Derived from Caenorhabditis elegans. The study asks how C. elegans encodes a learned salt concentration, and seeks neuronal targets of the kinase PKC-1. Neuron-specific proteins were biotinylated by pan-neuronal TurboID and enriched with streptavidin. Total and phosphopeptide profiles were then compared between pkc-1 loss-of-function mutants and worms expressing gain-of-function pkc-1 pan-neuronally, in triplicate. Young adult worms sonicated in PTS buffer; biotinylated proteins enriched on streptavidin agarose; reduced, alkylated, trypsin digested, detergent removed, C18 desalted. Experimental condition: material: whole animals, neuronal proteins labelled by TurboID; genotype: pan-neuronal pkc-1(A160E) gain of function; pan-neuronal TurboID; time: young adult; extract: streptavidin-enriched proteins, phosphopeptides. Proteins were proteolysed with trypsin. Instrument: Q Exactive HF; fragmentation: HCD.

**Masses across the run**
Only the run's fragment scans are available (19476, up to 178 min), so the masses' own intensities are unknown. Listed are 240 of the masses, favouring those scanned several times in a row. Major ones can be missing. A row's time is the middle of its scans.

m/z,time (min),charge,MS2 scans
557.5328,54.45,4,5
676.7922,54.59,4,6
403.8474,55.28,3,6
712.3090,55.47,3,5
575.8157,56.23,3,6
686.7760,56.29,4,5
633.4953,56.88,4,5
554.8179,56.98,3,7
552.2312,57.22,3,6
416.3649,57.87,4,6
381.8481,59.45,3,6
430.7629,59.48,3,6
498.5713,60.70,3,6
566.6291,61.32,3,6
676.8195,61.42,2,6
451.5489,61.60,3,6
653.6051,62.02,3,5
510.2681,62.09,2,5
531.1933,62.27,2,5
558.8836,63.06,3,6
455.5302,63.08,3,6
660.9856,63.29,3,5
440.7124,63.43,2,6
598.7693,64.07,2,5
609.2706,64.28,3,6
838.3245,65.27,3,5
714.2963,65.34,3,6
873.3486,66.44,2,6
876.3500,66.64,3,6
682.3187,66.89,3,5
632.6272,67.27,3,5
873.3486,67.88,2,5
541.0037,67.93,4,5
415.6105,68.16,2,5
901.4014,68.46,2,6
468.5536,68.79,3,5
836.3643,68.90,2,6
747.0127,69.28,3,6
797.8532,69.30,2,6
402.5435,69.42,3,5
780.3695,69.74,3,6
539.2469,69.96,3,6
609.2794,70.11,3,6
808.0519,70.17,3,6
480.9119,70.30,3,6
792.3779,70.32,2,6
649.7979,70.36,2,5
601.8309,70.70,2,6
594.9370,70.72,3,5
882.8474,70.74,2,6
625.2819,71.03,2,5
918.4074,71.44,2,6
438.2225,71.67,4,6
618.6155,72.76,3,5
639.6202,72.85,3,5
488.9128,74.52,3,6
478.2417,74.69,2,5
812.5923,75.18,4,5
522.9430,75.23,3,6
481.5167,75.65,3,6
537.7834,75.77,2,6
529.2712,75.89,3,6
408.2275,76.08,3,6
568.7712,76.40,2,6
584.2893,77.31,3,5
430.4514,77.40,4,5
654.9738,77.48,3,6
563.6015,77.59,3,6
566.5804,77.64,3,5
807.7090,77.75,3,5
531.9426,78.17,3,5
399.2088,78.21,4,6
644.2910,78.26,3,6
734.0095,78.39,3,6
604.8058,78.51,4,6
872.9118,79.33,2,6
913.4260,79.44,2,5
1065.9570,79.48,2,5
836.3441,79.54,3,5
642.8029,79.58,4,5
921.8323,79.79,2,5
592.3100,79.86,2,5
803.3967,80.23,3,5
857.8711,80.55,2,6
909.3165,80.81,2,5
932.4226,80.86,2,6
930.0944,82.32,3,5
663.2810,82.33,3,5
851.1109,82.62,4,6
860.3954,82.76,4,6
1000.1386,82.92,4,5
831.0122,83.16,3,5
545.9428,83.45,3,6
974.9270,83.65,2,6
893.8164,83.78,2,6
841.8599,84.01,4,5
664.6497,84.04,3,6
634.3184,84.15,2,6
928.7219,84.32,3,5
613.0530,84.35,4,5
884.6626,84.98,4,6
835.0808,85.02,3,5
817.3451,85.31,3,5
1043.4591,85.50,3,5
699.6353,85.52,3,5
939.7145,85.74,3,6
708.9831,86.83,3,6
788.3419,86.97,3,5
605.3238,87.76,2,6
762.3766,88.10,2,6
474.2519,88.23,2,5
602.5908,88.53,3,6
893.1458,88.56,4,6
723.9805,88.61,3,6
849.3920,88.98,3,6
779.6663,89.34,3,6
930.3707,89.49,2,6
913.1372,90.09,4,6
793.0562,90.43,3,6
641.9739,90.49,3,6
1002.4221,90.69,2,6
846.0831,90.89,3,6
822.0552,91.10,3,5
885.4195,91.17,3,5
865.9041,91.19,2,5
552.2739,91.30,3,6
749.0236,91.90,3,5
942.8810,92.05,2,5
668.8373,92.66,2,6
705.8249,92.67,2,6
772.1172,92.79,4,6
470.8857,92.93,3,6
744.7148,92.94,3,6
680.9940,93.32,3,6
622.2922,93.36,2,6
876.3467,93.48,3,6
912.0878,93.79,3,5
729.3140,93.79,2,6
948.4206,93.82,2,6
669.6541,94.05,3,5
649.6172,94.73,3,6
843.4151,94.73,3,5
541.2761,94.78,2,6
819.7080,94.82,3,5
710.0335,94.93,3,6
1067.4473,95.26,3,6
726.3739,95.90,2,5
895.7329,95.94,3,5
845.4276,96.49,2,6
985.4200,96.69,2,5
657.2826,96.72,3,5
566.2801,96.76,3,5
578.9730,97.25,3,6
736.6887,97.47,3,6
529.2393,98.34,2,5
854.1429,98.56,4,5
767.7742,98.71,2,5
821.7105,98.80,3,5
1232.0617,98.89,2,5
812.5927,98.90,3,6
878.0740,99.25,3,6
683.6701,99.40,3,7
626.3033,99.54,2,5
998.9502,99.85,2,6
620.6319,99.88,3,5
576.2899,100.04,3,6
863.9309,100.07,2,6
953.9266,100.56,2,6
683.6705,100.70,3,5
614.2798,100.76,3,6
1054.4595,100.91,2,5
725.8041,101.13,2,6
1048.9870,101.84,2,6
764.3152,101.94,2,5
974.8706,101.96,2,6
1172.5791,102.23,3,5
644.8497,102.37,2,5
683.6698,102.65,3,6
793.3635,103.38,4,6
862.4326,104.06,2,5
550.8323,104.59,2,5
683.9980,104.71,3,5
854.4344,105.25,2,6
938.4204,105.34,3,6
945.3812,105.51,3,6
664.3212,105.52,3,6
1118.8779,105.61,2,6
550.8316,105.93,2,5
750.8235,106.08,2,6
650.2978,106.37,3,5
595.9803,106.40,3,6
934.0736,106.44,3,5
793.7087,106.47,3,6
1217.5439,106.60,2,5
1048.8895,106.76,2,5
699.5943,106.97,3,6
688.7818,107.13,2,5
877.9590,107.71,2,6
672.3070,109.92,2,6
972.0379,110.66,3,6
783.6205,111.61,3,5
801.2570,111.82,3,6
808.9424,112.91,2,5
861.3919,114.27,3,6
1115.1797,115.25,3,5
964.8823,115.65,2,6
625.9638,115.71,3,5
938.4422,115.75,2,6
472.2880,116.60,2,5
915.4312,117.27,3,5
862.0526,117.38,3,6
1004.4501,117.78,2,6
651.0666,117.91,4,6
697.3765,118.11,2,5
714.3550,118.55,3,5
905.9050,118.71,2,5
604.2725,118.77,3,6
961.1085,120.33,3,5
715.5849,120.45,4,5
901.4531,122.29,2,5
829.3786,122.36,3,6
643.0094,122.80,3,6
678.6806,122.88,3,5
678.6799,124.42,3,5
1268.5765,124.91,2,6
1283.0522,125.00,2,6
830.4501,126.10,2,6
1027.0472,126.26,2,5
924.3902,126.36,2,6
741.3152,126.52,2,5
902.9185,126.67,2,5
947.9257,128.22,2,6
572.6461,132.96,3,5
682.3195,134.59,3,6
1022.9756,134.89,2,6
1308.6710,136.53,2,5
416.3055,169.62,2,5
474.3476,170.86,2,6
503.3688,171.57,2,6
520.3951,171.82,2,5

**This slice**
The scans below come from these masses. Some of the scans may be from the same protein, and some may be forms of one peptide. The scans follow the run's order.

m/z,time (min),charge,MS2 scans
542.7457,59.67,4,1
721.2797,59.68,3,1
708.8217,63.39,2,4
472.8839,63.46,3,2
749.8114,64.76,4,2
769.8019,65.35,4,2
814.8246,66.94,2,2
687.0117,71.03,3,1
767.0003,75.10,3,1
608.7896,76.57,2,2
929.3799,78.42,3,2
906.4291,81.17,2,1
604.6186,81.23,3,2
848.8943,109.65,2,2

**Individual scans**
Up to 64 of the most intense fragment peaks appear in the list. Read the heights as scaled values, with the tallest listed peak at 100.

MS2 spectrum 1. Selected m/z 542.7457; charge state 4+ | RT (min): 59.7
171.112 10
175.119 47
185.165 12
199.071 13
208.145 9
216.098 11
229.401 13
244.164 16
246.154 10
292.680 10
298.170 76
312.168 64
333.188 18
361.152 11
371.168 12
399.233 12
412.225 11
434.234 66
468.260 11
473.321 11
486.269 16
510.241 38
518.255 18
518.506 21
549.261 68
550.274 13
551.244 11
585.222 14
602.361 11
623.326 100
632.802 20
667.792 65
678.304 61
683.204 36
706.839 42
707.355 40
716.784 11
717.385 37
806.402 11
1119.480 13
Labelled peaks: 175.119 -> y1 | 216.098 -> internal-SQ | 246.154 -> y2 | 312.168 -> b5^2+ | 333.188 -> y3 | 399.233 -> b3 | 412.225 -> b7^2+ | 434.234 -> y4 | 468.260 -> b4-H2O | 486.269 -> b4 | 518.255 -> parent-H3PO4^4+ | 518.506 -> parent-H3PO4^4+ isotope | 549.261 -> y5 | 623.326 -> b5 | 632.802 -> b11-H3PO4^2+ | 667.792 -> y12-H3PO4^2+ | 678.304 -> y6 | 716.784 -> y12^2+ | 806.402 -> y7 | 1119.480 -> y10-H3PO4
Call: RLESHLSQES(+79.97)DKEDTSAR - 0.90; RLESHLS(+79.97)QESDKEDTSAR - 0.05
From: ABC-type glutathione-S-conjugate transporter (mrp-2, Q94137)

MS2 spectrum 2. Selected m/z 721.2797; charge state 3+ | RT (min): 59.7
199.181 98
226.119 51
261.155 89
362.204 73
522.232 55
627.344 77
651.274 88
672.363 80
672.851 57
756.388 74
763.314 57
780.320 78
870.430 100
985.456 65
Labelled peaks: 199.181 -> a2 | 261.155 -> y2 | 362.204 -> y3 | 522.232 -> y4 | 627.344 -> b5 | 651.274 -> y5 | 756.388 -> b6 | 780.320 -> y6 | 870.430 -> b7 | 985.456 -> b8
Call: LIREDENDDS(+79.97)DEEC(+57.02)TNK - 0.99
From: GCF C-terminal domain-containing protein (mog-7, G5ECH1)

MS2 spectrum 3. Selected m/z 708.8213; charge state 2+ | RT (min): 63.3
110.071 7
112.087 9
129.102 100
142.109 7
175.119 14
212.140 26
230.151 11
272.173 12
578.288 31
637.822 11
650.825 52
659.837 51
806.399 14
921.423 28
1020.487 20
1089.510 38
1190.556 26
Labelled peaks: 112.087 -> R-NH3 immonium | 175.119 -> y1 | 212.140 -> b2-H2O | 230.151 -> b2 | 578.288 -> y5 | 659.837 -> parent-H3PO4^2+ | 806.399 -> y7 | 921.423 -> y8 | 1020.487 -> y9 | 1089.510 -> y10-H3PO4 | 1190.556 -> y11-H3PO4
Call: KTS(+79.97)VDLDTSTNR - 0.98
From: Non-muscle myosin heavy chain II (nmy-2, Q22869)

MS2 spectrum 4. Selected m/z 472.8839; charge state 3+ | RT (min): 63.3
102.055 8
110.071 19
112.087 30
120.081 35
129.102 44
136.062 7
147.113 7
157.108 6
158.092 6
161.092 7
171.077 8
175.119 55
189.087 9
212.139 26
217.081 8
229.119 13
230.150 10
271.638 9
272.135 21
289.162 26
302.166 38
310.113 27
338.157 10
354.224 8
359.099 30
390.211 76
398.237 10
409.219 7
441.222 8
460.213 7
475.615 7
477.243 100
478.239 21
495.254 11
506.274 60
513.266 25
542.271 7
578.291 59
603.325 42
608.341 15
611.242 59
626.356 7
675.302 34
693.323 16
The same neutral mass as scan 3, at another charge and at about the same time. Shared peaks include scan 3's b2, y1 and y5.
Labelled peaks: 112.087 -> R-NH3 immonium | 157.108 -> y1-H2O | 158.092 -> y1-NH3 | 161.092 -> internal-TS-CO | 171.077 -> internal-TS-H2O | 175.119 -> y1 | 189.087 -> internal-TS | 212.139 -> b2-H2O | 217.081 -> internal-DT | 229.119 -> internal-DL | 230.150 -> b2 | 272.135 -> y2-NH3 | 289.162 -> y2 | 338.157 -> y6-H2O^2+ | 390.211 -> y3 | 398.237 -> b4-H3PO4 | 460.213 -> y4-NH3 | 477.243 -> y4 | 513.266 -> b5-H3PO4 | 578.291 -> y5 | 611.242 -> b5 | 626.356 -> b6-H3PO4 | 675.302 -> y6-H2O | 693.323 -> y6
Call: KTS(+79.97)VDLDTSTNR - 0.90; KT(+79.97)SVDLDTSTNR - 0.10
From: Non-muscle myosin heavy chain II (nmy-2, Q22869)

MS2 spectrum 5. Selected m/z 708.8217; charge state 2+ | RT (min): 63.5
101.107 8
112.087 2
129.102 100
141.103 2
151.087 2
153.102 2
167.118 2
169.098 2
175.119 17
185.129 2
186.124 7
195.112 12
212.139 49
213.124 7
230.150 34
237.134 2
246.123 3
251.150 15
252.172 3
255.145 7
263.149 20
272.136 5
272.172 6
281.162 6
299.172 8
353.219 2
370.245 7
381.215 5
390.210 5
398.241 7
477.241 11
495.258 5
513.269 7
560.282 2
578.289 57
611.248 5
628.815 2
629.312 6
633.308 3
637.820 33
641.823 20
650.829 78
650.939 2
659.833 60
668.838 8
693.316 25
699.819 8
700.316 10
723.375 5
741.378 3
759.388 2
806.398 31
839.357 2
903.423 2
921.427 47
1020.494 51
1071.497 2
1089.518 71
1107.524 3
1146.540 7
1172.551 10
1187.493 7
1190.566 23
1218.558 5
The same precursor as scan 3 and at about the same time. Shared peaks include scan 3's b2, y1, y5, y7, y8 and y9.
Labelled peaks: 101.107 -> a1 | 112.087 -> R-NH3 immonium | 175.119 -> y1 | 212.139 -> b2-H2O | 213.124 -> b2-NH3 | 230.150 -> b2 | 272.136 -> y2-NH3 | 299.172 -> b3-H3PO4 | 390.210 -> y3 | 398.241 -> b4-H3PO4 | 477.241 -> y4 | 513.269 -> b5-H3PO4 | 560.282 -> y5-H2O | 578.289 -> y5 | 611.248 -> b5 | 659.833 -> parent-H3PO4^2+ | 693.316 -> y6 | 699.819 -> parent-H2O^2+ | 700.316 -> parent-H2O^2+ isotope | 741.378 -> b7-H3PO4 | 806.398 -> y7 | 839.357 -> b7 | 903.423 -> y8-H2O | 921.427 -> y8 | 1020.494 -> y9 | 1089.518 -> y10-H3PO4 | 1187.493 -> y10 | 1190.566 -> y11-H3PO4
Call: KTS(+79.97)VDLDTSTNR - 0.99
From: Non-muscle myosin heavy chain II (nmy-2, Q22869)

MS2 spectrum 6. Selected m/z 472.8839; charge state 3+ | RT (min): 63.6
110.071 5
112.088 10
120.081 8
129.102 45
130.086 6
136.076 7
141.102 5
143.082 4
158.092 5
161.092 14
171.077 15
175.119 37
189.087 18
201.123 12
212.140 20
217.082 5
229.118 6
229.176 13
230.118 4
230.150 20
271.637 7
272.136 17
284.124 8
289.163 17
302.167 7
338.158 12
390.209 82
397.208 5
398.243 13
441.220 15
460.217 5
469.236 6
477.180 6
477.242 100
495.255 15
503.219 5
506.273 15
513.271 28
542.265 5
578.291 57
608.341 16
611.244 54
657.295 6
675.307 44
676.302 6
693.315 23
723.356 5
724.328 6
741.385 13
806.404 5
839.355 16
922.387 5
The same precursor as scan 4 and at about the same time. The peaks in common include scan 4's b2, b5, y1, y2, y3, y4, y5 and y6.
Labelled peaks: 112.088 -> R-NH3 immonium | 158.092 -> y1-NH3 | 161.092 -> internal-TS-CO | 171.077 -> internal-TS-H2O | 175.119 -> y1 | 189.087 -> internal-TS | 201.123 -> internal-DL-CO | 212.140 -> b2-H2O | 217.082 -> internal-DT | 229.118 -> internal-DL | 230.118 -> y4-H2O^2+ | 230.150 -> b2 | 272.136 -> y2-NH3 | 289.163 -> y2 | 338.158 -> y6-H2O^2+ | 390.209 -> y3 | 398.243 -> b4-H3PO4 | 460.217 -> y4-NH3 | 477.242 -> y4 | 513.271 -> b5-H3PO4 | 578.291 -> y5 | 611.244 -> b5 | 675.307 -> y6-H2O | 693.315 -> y6 | 724.328 -> b6 | 741.385 -> b7-H3PO4 | 806.404 -> y7 | 839.355 -> b7 | 922.387 -> b8-H2O
Call: KTS(+79.97)VDLDTSTNR - 0.95; KT(+79.97)SVDLDTSTNR - 0.05
From: Non-muscle myosin heavy chain II (nmy-2, Q22869)

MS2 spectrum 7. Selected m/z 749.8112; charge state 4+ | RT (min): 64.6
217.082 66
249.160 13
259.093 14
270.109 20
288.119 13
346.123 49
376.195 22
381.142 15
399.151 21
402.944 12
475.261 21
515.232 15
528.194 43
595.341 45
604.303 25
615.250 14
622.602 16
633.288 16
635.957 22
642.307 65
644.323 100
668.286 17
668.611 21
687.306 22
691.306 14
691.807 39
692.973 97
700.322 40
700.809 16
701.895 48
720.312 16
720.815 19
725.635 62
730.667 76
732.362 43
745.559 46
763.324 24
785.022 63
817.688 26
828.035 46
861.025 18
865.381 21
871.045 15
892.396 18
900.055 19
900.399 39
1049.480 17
Labelled peaks: 270.109 -> b3-H2O | 288.119 -> b3 | 346.123 -> internal-SEE | 376.195 -> y3 | 399.151 -> b4-H2O | 475.261 -> y4 | 515.232 -> y8^2+ | 528.194 -> b5-H2O | 604.303 -> y5 | 622.602 -> y16^3+ | 668.286 -> y17^3+ | 725.635 -> y19^3+ | 732.362 -> y6 | 745.559 -> parent-NH3^4+ | 763.324 -> y20^3+ | 817.688 -> y21^3+ | 892.396 -> y7
Call: EASEEYIGDHSRPNSAS(+79.97)GHC(+57.02)QEVSNR - 0.30; EASEEYIGDHSRPNS(+79.97)ASGHC(+57.02)QEVSNR - 0.20; EASEEYIGDHS(+79.97)RPNSASGHC(+57.02)QEVSNR - 0.20; EAS(+79.97)EEYIGDHSRPNSASGHC(+57.02)QEVSNR - 0.10; something else - 0.20
From: Maestro heat-like repeat-containing protein family member 1 homolog (hpo-27, K8ERU3), if the peptide is right

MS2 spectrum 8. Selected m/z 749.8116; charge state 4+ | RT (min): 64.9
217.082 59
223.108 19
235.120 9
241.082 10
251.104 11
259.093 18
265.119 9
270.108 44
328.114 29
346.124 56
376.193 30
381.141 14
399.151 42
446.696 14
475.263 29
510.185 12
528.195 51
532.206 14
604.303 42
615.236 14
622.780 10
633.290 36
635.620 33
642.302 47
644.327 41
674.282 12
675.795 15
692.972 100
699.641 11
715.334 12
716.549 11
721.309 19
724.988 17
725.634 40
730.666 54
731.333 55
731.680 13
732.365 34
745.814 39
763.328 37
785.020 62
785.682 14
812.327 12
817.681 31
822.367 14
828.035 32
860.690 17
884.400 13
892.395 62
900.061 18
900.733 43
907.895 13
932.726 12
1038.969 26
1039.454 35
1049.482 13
Labelled peaks: 270.108 -> b3-H2O | 328.114 -> internal-SEE-H2O | 346.124 -> internal-SEE | 376.193 -> y3 | 399.151 -> b4-H2O | 446.696 -> y7^2+ | 475.263 -> y4 | 528.195 -> b5-H2O | 604.303 -> y5 | 715.334 -> y6-NH3 | 725.634 -> y19^3+ | 732.365 -> y6 | 763.328 -> y20^3+ | 817.681 -> y21^3+ | 822.367 -> b7 | 860.690 -> y22^3+ | 884.400 -> y16-H3PO4^2+ | 892.395 -> y7 | 932.726 -> y24^3+ | 1038.969 -> y19-H3PO4^2+
Call: EASEEYIGDHSRPNSAS(+79.97)GHC(+57.02)QEVSNR - 0.30; EASEEYIGDHSRPNS(+79.97)ASGHC(+57.02)QEVSNR - 0.25; EASEEYIGDHS(+79.97)RPNSASGHC(+57.02)QEVSNR - 0.25; EAS(+79.97)EEYIGDHSRPNSASGHC(+57.02)QEVSNR - 0.10
From: Maestro heat-like repeat-containing protein family member 1 homolog (hpo-27, K8ERU3)

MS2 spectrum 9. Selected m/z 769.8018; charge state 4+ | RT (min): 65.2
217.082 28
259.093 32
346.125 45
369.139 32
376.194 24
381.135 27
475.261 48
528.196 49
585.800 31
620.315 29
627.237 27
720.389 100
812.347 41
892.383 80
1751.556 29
Labelled peaks: 376.194 -> y3 | 475.261 -> y4 | 528.196 -> b5-H3PO4 | 627.237 -> y10^2+ | 892.383 -> y7
Call: EAS(+79.97)EEYIGDHSRPNSAS(+79.97)GHC(+57.02)QEVSNR - 0.25; EASEEYIGDHS(+79.97)RPNSAS(+79.97)GHC(+57.02)QEVSNR - 0.10; EASEEYIGDHSRPNS(+79.97)AS(+79.97)GHC(+57.02)QEVSNR - 0.05; EAS(+79.97)EEYIGDHSRPNS(+79.97)ASGHC(+57.02)QEVSNR - 0.05; something else - 0.55
From: Maestro heat-like repeat-containing protein family member 1 homolog (hpo-27, K8ERU3), if the peptide is right

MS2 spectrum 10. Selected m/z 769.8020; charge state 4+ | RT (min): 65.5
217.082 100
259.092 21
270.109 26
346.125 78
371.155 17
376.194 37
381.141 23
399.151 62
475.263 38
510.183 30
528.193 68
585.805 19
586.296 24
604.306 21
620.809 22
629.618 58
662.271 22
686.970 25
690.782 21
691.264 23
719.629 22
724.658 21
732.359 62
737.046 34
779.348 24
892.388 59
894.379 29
Labelled peaks: 259.092 -> internal-EE | 270.109 -> b3-H3PO4 | 376.194 -> y3 | 399.151 -> b4-H3PO4 | 475.263 -> y4 | 528.193 -> b5-H3PO4 | 586.296 -> y5-H2O | 604.306 -> y5 | 691.264 -> b6-H3PO4 | 732.359 -> y6 | 892.388 -> y7
Call: EAS(+79.97)EEYIGDHSRPNSAS(+79.97)GHC(+57.02)QEVSNR - 0.25; EAS(+79.97)EEYIGDHSRPNS(+79.97)ASGHC(+57.02)QEVSNR - 0.20; EAS(+79.97)EEYIGDHS(+79.97)RPNSASGHC(+57.02)QEVSNR - 0.15; EASEEYIGDHS(+79.97)RPNSAS(+79.97)GHC(+57.02)QEVSNR - 0.10; something else - 0.30
From: Maestro heat-like repeat-containing protein family member 1 homolog (hpo-27, K8ERU3), if the peptide is right

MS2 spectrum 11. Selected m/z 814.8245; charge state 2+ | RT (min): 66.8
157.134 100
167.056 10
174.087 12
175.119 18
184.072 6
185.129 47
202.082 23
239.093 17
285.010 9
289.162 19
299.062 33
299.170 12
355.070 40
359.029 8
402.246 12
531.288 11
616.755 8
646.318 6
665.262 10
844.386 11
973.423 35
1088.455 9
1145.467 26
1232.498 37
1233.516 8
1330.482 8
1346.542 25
Labelled peaks: 157.134 -> a2 | 174.087 -> internal-NS-CO | 175.119 -> y1 | 184.072 -> internal-NS-H2O | 185.129 -> b2 | 202.082 -> internal-NS | 289.162 -> y2 | 299.170 -> b3 | 402.246 -> y3 | 531.288 -> y4 | 616.755 -> y11-H3PO4^2+ | 646.318 -> y5 | 844.386 -> y7-H3PO4 | 973.423 -> y8-H3PO4 | 1088.455 -> y9-H3PO4 | 1145.467 -> y10-H3PO4 | 1232.498 -> y11-H3PO4 | 1330.482 -> y11 | 1346.542 -> y12-H3PO4
Call: AINSGDES(+79.97)EDELNR - 0.99
From: PDZ Domain containing (pdzd-8, A0A486WTK6)

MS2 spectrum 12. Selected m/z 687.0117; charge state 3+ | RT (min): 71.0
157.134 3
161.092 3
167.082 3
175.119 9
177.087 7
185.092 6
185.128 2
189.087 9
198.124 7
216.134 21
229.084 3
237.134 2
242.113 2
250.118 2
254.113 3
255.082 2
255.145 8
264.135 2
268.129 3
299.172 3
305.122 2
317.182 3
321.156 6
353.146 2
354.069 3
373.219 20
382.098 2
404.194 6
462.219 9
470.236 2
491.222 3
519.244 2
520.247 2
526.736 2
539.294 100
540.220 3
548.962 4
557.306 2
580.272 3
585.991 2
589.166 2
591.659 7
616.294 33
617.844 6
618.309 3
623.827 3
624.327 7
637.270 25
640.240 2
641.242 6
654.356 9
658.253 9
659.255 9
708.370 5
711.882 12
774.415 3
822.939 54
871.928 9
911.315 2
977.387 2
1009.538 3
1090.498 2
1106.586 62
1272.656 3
Labelled peaks: 161.092 -> a2 | 167.082 -> internal-PS-H2O | 175.119 -> y1 | 185.092 -> internal-PS | 189.087 -> b2 | 198.124 -> internal-SK-H2O | 216.134 -> internal-SK | 299.172 -> b3-H2O | 317.182 -> b3 | 373.219 -> y3 | 539.294 -> y5-H3PO4 | 540.220 -> y4 | 623.827 -> y11-H3PO4^2+ | 637.270 -> y5 | 654.356 -> parent-H3PO4^3+ | 708.370 -> internal-PERPID | 711.882 -> b13^2+ | 774.415 -> y14-H3PO4^2+ | 822.939 -> y15-H3PO4^2+ | 871.928 -> y15^2+
Call: TSKPSTLPERPIDPS(+79.97)PTR - 0.90
From: ubiquitinyl hydrolase 1 (usp-50, G5EBW2)

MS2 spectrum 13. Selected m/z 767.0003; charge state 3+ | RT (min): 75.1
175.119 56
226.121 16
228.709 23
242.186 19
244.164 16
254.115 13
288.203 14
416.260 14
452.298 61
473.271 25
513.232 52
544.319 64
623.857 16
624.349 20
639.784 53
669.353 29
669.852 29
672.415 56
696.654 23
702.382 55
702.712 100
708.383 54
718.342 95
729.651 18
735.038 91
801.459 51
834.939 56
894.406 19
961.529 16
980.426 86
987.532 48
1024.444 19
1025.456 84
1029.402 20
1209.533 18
Labelled peaks: 175.119 -> y1 | 242.186 -> b2 | 288.203 -> y2 | 416.260 -> y3 | 544.319 -> y4 | 672.415 -> y5 | 801.459 -> y6 | 894.406 -> y14-H3PO4^2+ | 980.426 -> y16-H3PO4^2+ | 987.532 -> y7 | 1029.402 -> y16^2+
Call: IKGDDDS(+79.97)ENEEWEKQQIR - 0.99
From: GCF C-terminal domain-containing protein (mog-7, G5ECH1)

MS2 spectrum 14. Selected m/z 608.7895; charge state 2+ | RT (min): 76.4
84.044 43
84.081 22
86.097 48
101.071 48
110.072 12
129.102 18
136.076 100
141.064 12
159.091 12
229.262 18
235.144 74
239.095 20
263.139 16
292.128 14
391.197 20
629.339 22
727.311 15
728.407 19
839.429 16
Labelled peaks: 84.044 -> Q-NH3 immonium | 86.097 -> L/I immonium | 101.071 -> Q immonium | 136.076 -> Y immonium | 235.144 -> a2 | 263.139 -> b2 | 292.128 -> internal-YQ | 391.197 -> b3 | 629.339 -> y6-H3PO4 | 727.311 -> y6 | 728.407 -> y7-H3PO4
Call: VYQVSIRAS(+79.97)N - 0.45; VYQVS(+79.97)IRASN - 0.30; something else - 0.25
From: Small ribosomal subunit protein RACK1 (rack-1, Q21215), if the peptide is right

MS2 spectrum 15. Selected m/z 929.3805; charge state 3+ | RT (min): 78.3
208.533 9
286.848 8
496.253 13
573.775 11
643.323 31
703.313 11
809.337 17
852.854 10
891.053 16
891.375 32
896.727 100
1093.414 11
Labelled peaks: 496.253 -> y4 | 573.775 -> y9^2+ | 643.323 -> y5 | 896.727 -> parent-H3PO4^3+
Call: LIREDENDDS(+79.97)DEEC(+57.02)TNKFYSAR - 0.45; LIREDENDDSDEEC(+57.02)T(+79.97)NKFYSAR - 0.15; something else - 0.40
From: GCF C-terminal domain-containing protein (mog-7, G5ECH1), if the peptide is right

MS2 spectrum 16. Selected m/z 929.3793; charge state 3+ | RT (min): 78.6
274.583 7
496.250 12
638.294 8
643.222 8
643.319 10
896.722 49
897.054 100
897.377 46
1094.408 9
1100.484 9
Labelled peaks: 496.250 -> y4 | 638.294 -> y10^2+ | 643.319 -> y5 | 896.722 -> parent-H3PO4^3+ | 897.054 -> parent-H3PO4^3+ isotope | 1100.484 -> b9
Call: LIREDENDDS(+79.97)DEEC(+57.02)TNKFYSAR - 0.50; LIREDENDDSDEEC(+57.02)T(+79.97)NKFYSAR - 0.10; something else - 0.40
From: GCF C-terminal domain-containing protein (mog-7, G5ECH1), if the peptide is right

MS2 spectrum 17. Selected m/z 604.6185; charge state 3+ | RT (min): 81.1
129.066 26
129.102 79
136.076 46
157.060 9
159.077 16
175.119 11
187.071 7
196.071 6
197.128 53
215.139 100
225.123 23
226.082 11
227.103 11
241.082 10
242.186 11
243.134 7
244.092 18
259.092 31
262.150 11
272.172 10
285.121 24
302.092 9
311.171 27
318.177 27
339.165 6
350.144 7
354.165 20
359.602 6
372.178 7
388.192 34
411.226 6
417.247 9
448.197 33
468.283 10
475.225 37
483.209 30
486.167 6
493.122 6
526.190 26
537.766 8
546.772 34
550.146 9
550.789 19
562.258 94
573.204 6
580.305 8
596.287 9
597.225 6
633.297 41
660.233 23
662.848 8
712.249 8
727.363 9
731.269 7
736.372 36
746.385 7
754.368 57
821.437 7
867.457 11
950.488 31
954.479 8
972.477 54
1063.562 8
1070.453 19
Labelled peaks: 159.077 -> internal-AS | 175.119 -> y1 | 215.139 -> a2 | 225.123 -> b2-H2O | 227.103 -> internal-PE | 241.082 -> internal-EE-H2O | 242.186 -> internal-LK | 243.134 -> b2 | 259.092 -> internal-EE | 262.150 -> y2 | 354.165 -> b3-H2O | 372.178 -> b3 | 388.192 -> y4-H3PO4 | 411.226 -> b7-H2O^2+ | 468.283 -> internal-ELKP | 475.225 -> y5-H3PO4 | 483.209 -> b4-H2O | 486.167 -> y4 | 550.789 -> y11-H3PO4^2+ | 562.258 -> y6-H3PO4 | 573.204 -> y5 | 596.287 -> b5-H2O | 633.297 -> y7-H3PO4 | 660.233 -> y6 | 731.269 -> y7 | 736.372 -> y14-H3PO4^2+ | 746.385 -> y8-H3PO4 | 821.437 -> b7-H2O | 950.488 -> b8-H2O | 972.477 -> y10-H3PO4 | 1063.562 -> b9-H2O | 1070.453 -> y10
Call: EIEELKPEIASSGS(+79.97)SR - 0.75; EIEELKPEIASSGSS(+79.97)R - 0.20
From: Small ribosomal subunit protein RACK1 (rack-1, Q21215)

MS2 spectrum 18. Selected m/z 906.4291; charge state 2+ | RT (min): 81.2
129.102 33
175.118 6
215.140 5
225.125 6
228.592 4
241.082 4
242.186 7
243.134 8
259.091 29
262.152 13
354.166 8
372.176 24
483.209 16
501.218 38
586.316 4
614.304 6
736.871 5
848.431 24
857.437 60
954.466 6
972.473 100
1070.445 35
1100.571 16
Labelled peaks: 175.118 -> y1 | 215.140 -> a2 | 225.125 -> b2-H2O | 241.082 -> internal-EE-H2O | 242.186 -> internal-LK | 243.134 -> b2 | 259.091 -> internal-EE | 262.152 -> y2 | 354.166 -> b3-H2O | 372.176 -> b3 | 483.209 -> b4-H2O | 501.218 -> b4 | 614.304 -> b5 | 857.437 -> parent-H3PO4^2+ | 972.473 -> y10-H3PO4 | 1070.445 -> y10 | 1100.571 -> y11-H3PO4
Call: EIEELKPEIAS(+79.97)SGSSR - 0.30; EIEELKPEIASSGS(+79.97)SR - 0.25; EIEELKPEIASS(+79.97)GSSR - 0.25; EIEELKPEIASSGSS(+79.97)R - 0.10
From: Small ribosomal subunit protein RACK1 (rack-1, Q21215)

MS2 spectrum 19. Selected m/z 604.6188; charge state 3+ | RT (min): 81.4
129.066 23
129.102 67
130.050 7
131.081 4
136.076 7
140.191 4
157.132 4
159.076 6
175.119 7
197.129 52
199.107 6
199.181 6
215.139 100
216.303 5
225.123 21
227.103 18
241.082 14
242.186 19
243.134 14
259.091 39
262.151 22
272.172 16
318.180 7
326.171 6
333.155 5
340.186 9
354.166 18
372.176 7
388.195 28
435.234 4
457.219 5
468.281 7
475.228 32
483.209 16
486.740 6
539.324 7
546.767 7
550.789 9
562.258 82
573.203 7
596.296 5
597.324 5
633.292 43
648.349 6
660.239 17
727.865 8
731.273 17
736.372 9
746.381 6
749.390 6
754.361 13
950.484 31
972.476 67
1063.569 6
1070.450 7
Labelled peaks: 131.081 -> internal-AS-CO | 159.076 -> internal-AS | 175.119 -> y1 | 199.107 -> internal-PE-CO | 215.139 -> a2 | 225.123 -> b2-H2O | 227.103 -> internal-PE | 241.082 -> internal-EE-H2O | 242.186 -> internal-LK | 243.134 -> b2 | 259.091 -> internal-EE | 262.151 -> y2 | 340.186 -> internal-PEI | 354.166 -> b3-H2O | 372.176 -> b3 | 388.195 -> y4-H3PO4 | 468.281 -> internal-ELKP | 475.228 -> y5-H3PO4 | 483.209 -> b4-H2O | 486.740 -> y10-H3PO4^2+ | 550.789 -> y11-H3PO4^2+ | 562.258 -> y6-H3PO4 | 573.203 -> y5 | 596.296 -> b5-H2O | 633.292 -> y7-H3PO4 | 660.239 -> y6 | 731.273 -> y7 | 736.372 -> y14-H3PO4^2+ | 746.381 -> y8-H3PO4 | 950.484 -> b8-H2O | 972.476 -> y10-H3PO4 | 1063.569 -> b9-H2O | 1070.450 -> y10
Call: EIEELKPEIASSGS(+79.97)SR - 0.85; EIEELKPEIASS(+79.97)GSSR - 0.05; EIEELKPEIASSGSS(+79.97)R - 0.05
From: Small ribosomal subunit protein RACK1 (rack-1, Q21215)

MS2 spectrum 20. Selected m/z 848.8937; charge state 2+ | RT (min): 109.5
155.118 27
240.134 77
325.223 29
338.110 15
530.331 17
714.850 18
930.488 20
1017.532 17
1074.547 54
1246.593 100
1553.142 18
Labelled peaks: 240.134 -> b3-H3PO4 | 338.110 -> b3 | 530.331 -> y4 | 714.850 -> y14-H3PO4^2+ | 930.488 -> y8 | 1017.532 -> y9 | 1074.547 -> y10 | 1246.593 -> y12
Call: VAS(+79.97)IGDGSGEVDEILR - 0.90
From: ABC-type glutathione-S-conjugate transporter (mrp-2, Q94137)

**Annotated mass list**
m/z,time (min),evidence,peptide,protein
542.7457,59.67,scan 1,RLESHLSQES(+79.97)DKEDTSAR (site uncertain),mrp-2
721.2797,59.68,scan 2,LIREDENDDS(+79.97)DEEC(+57.02)TNK,mog-7
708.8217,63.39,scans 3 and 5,KTS(+79.97)VDLDTSTNR,nmy-2
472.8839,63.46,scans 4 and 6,KTS(+79.97)VDLDTSTNR (site uncertain),nmy-2
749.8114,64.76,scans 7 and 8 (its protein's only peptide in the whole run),EASEEYIGDHSRPNSAS(+79.97)GHC(+57.02)QEVSNR (only a guess),"hpo-27, if the peptide is right (rests on one peptide)"
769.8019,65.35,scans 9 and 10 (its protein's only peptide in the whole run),EAS(+79.97)EEYIGDHSRPNSAS(+79.97)GHC(+57.02)QEVSNR (only a guess),"hpo-27, if the peptide is right (rests on one peptide)"
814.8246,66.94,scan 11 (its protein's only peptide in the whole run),AINSGDES(+79.97)EDELNR,pdzd-8 (rests on one peptide)
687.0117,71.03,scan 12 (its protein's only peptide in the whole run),TSKPSTLPERPIDPS(+79.97)PTR,usp-50 (rests on one peptide)
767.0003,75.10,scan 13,IKGDDDS(+79.97)ENEEWEKQQIR,mog-7
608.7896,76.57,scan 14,VYQVSIRAS(+79.97)N (only a guess),"rack-1, if the peptide is right"
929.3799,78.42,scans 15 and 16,LIREDENDDS(+79.97)DEEC(+57.02)TNKFYSAR (uncertain),"mog-7, if the peptide is right"
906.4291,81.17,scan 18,EIEELKPEIAS(+79.97)SGSSR (site uncertain),rack-1
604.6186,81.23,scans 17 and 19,EIEELKPEIASSGS(+79.97)SR (site uncertain),rack-1
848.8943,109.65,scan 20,VAS(+79.97)IGDGSGEVDEILR,mrp-2

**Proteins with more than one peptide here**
- Scans 1 and 20: 2 peptides of ABC-type glutathione-S-conjugate transporter (mrp-2, Q94137). These scans cover residues 851-866 and 878-895 of its 1525 residues.
- Scans 2 and 13: 2 peptides of GCF C-terminal domain-containing protein (mog-7, G5ECH1). These scans cover residues 204-220 and 256-273 of its 809 residues. Scans 15 and 16 may belong here too.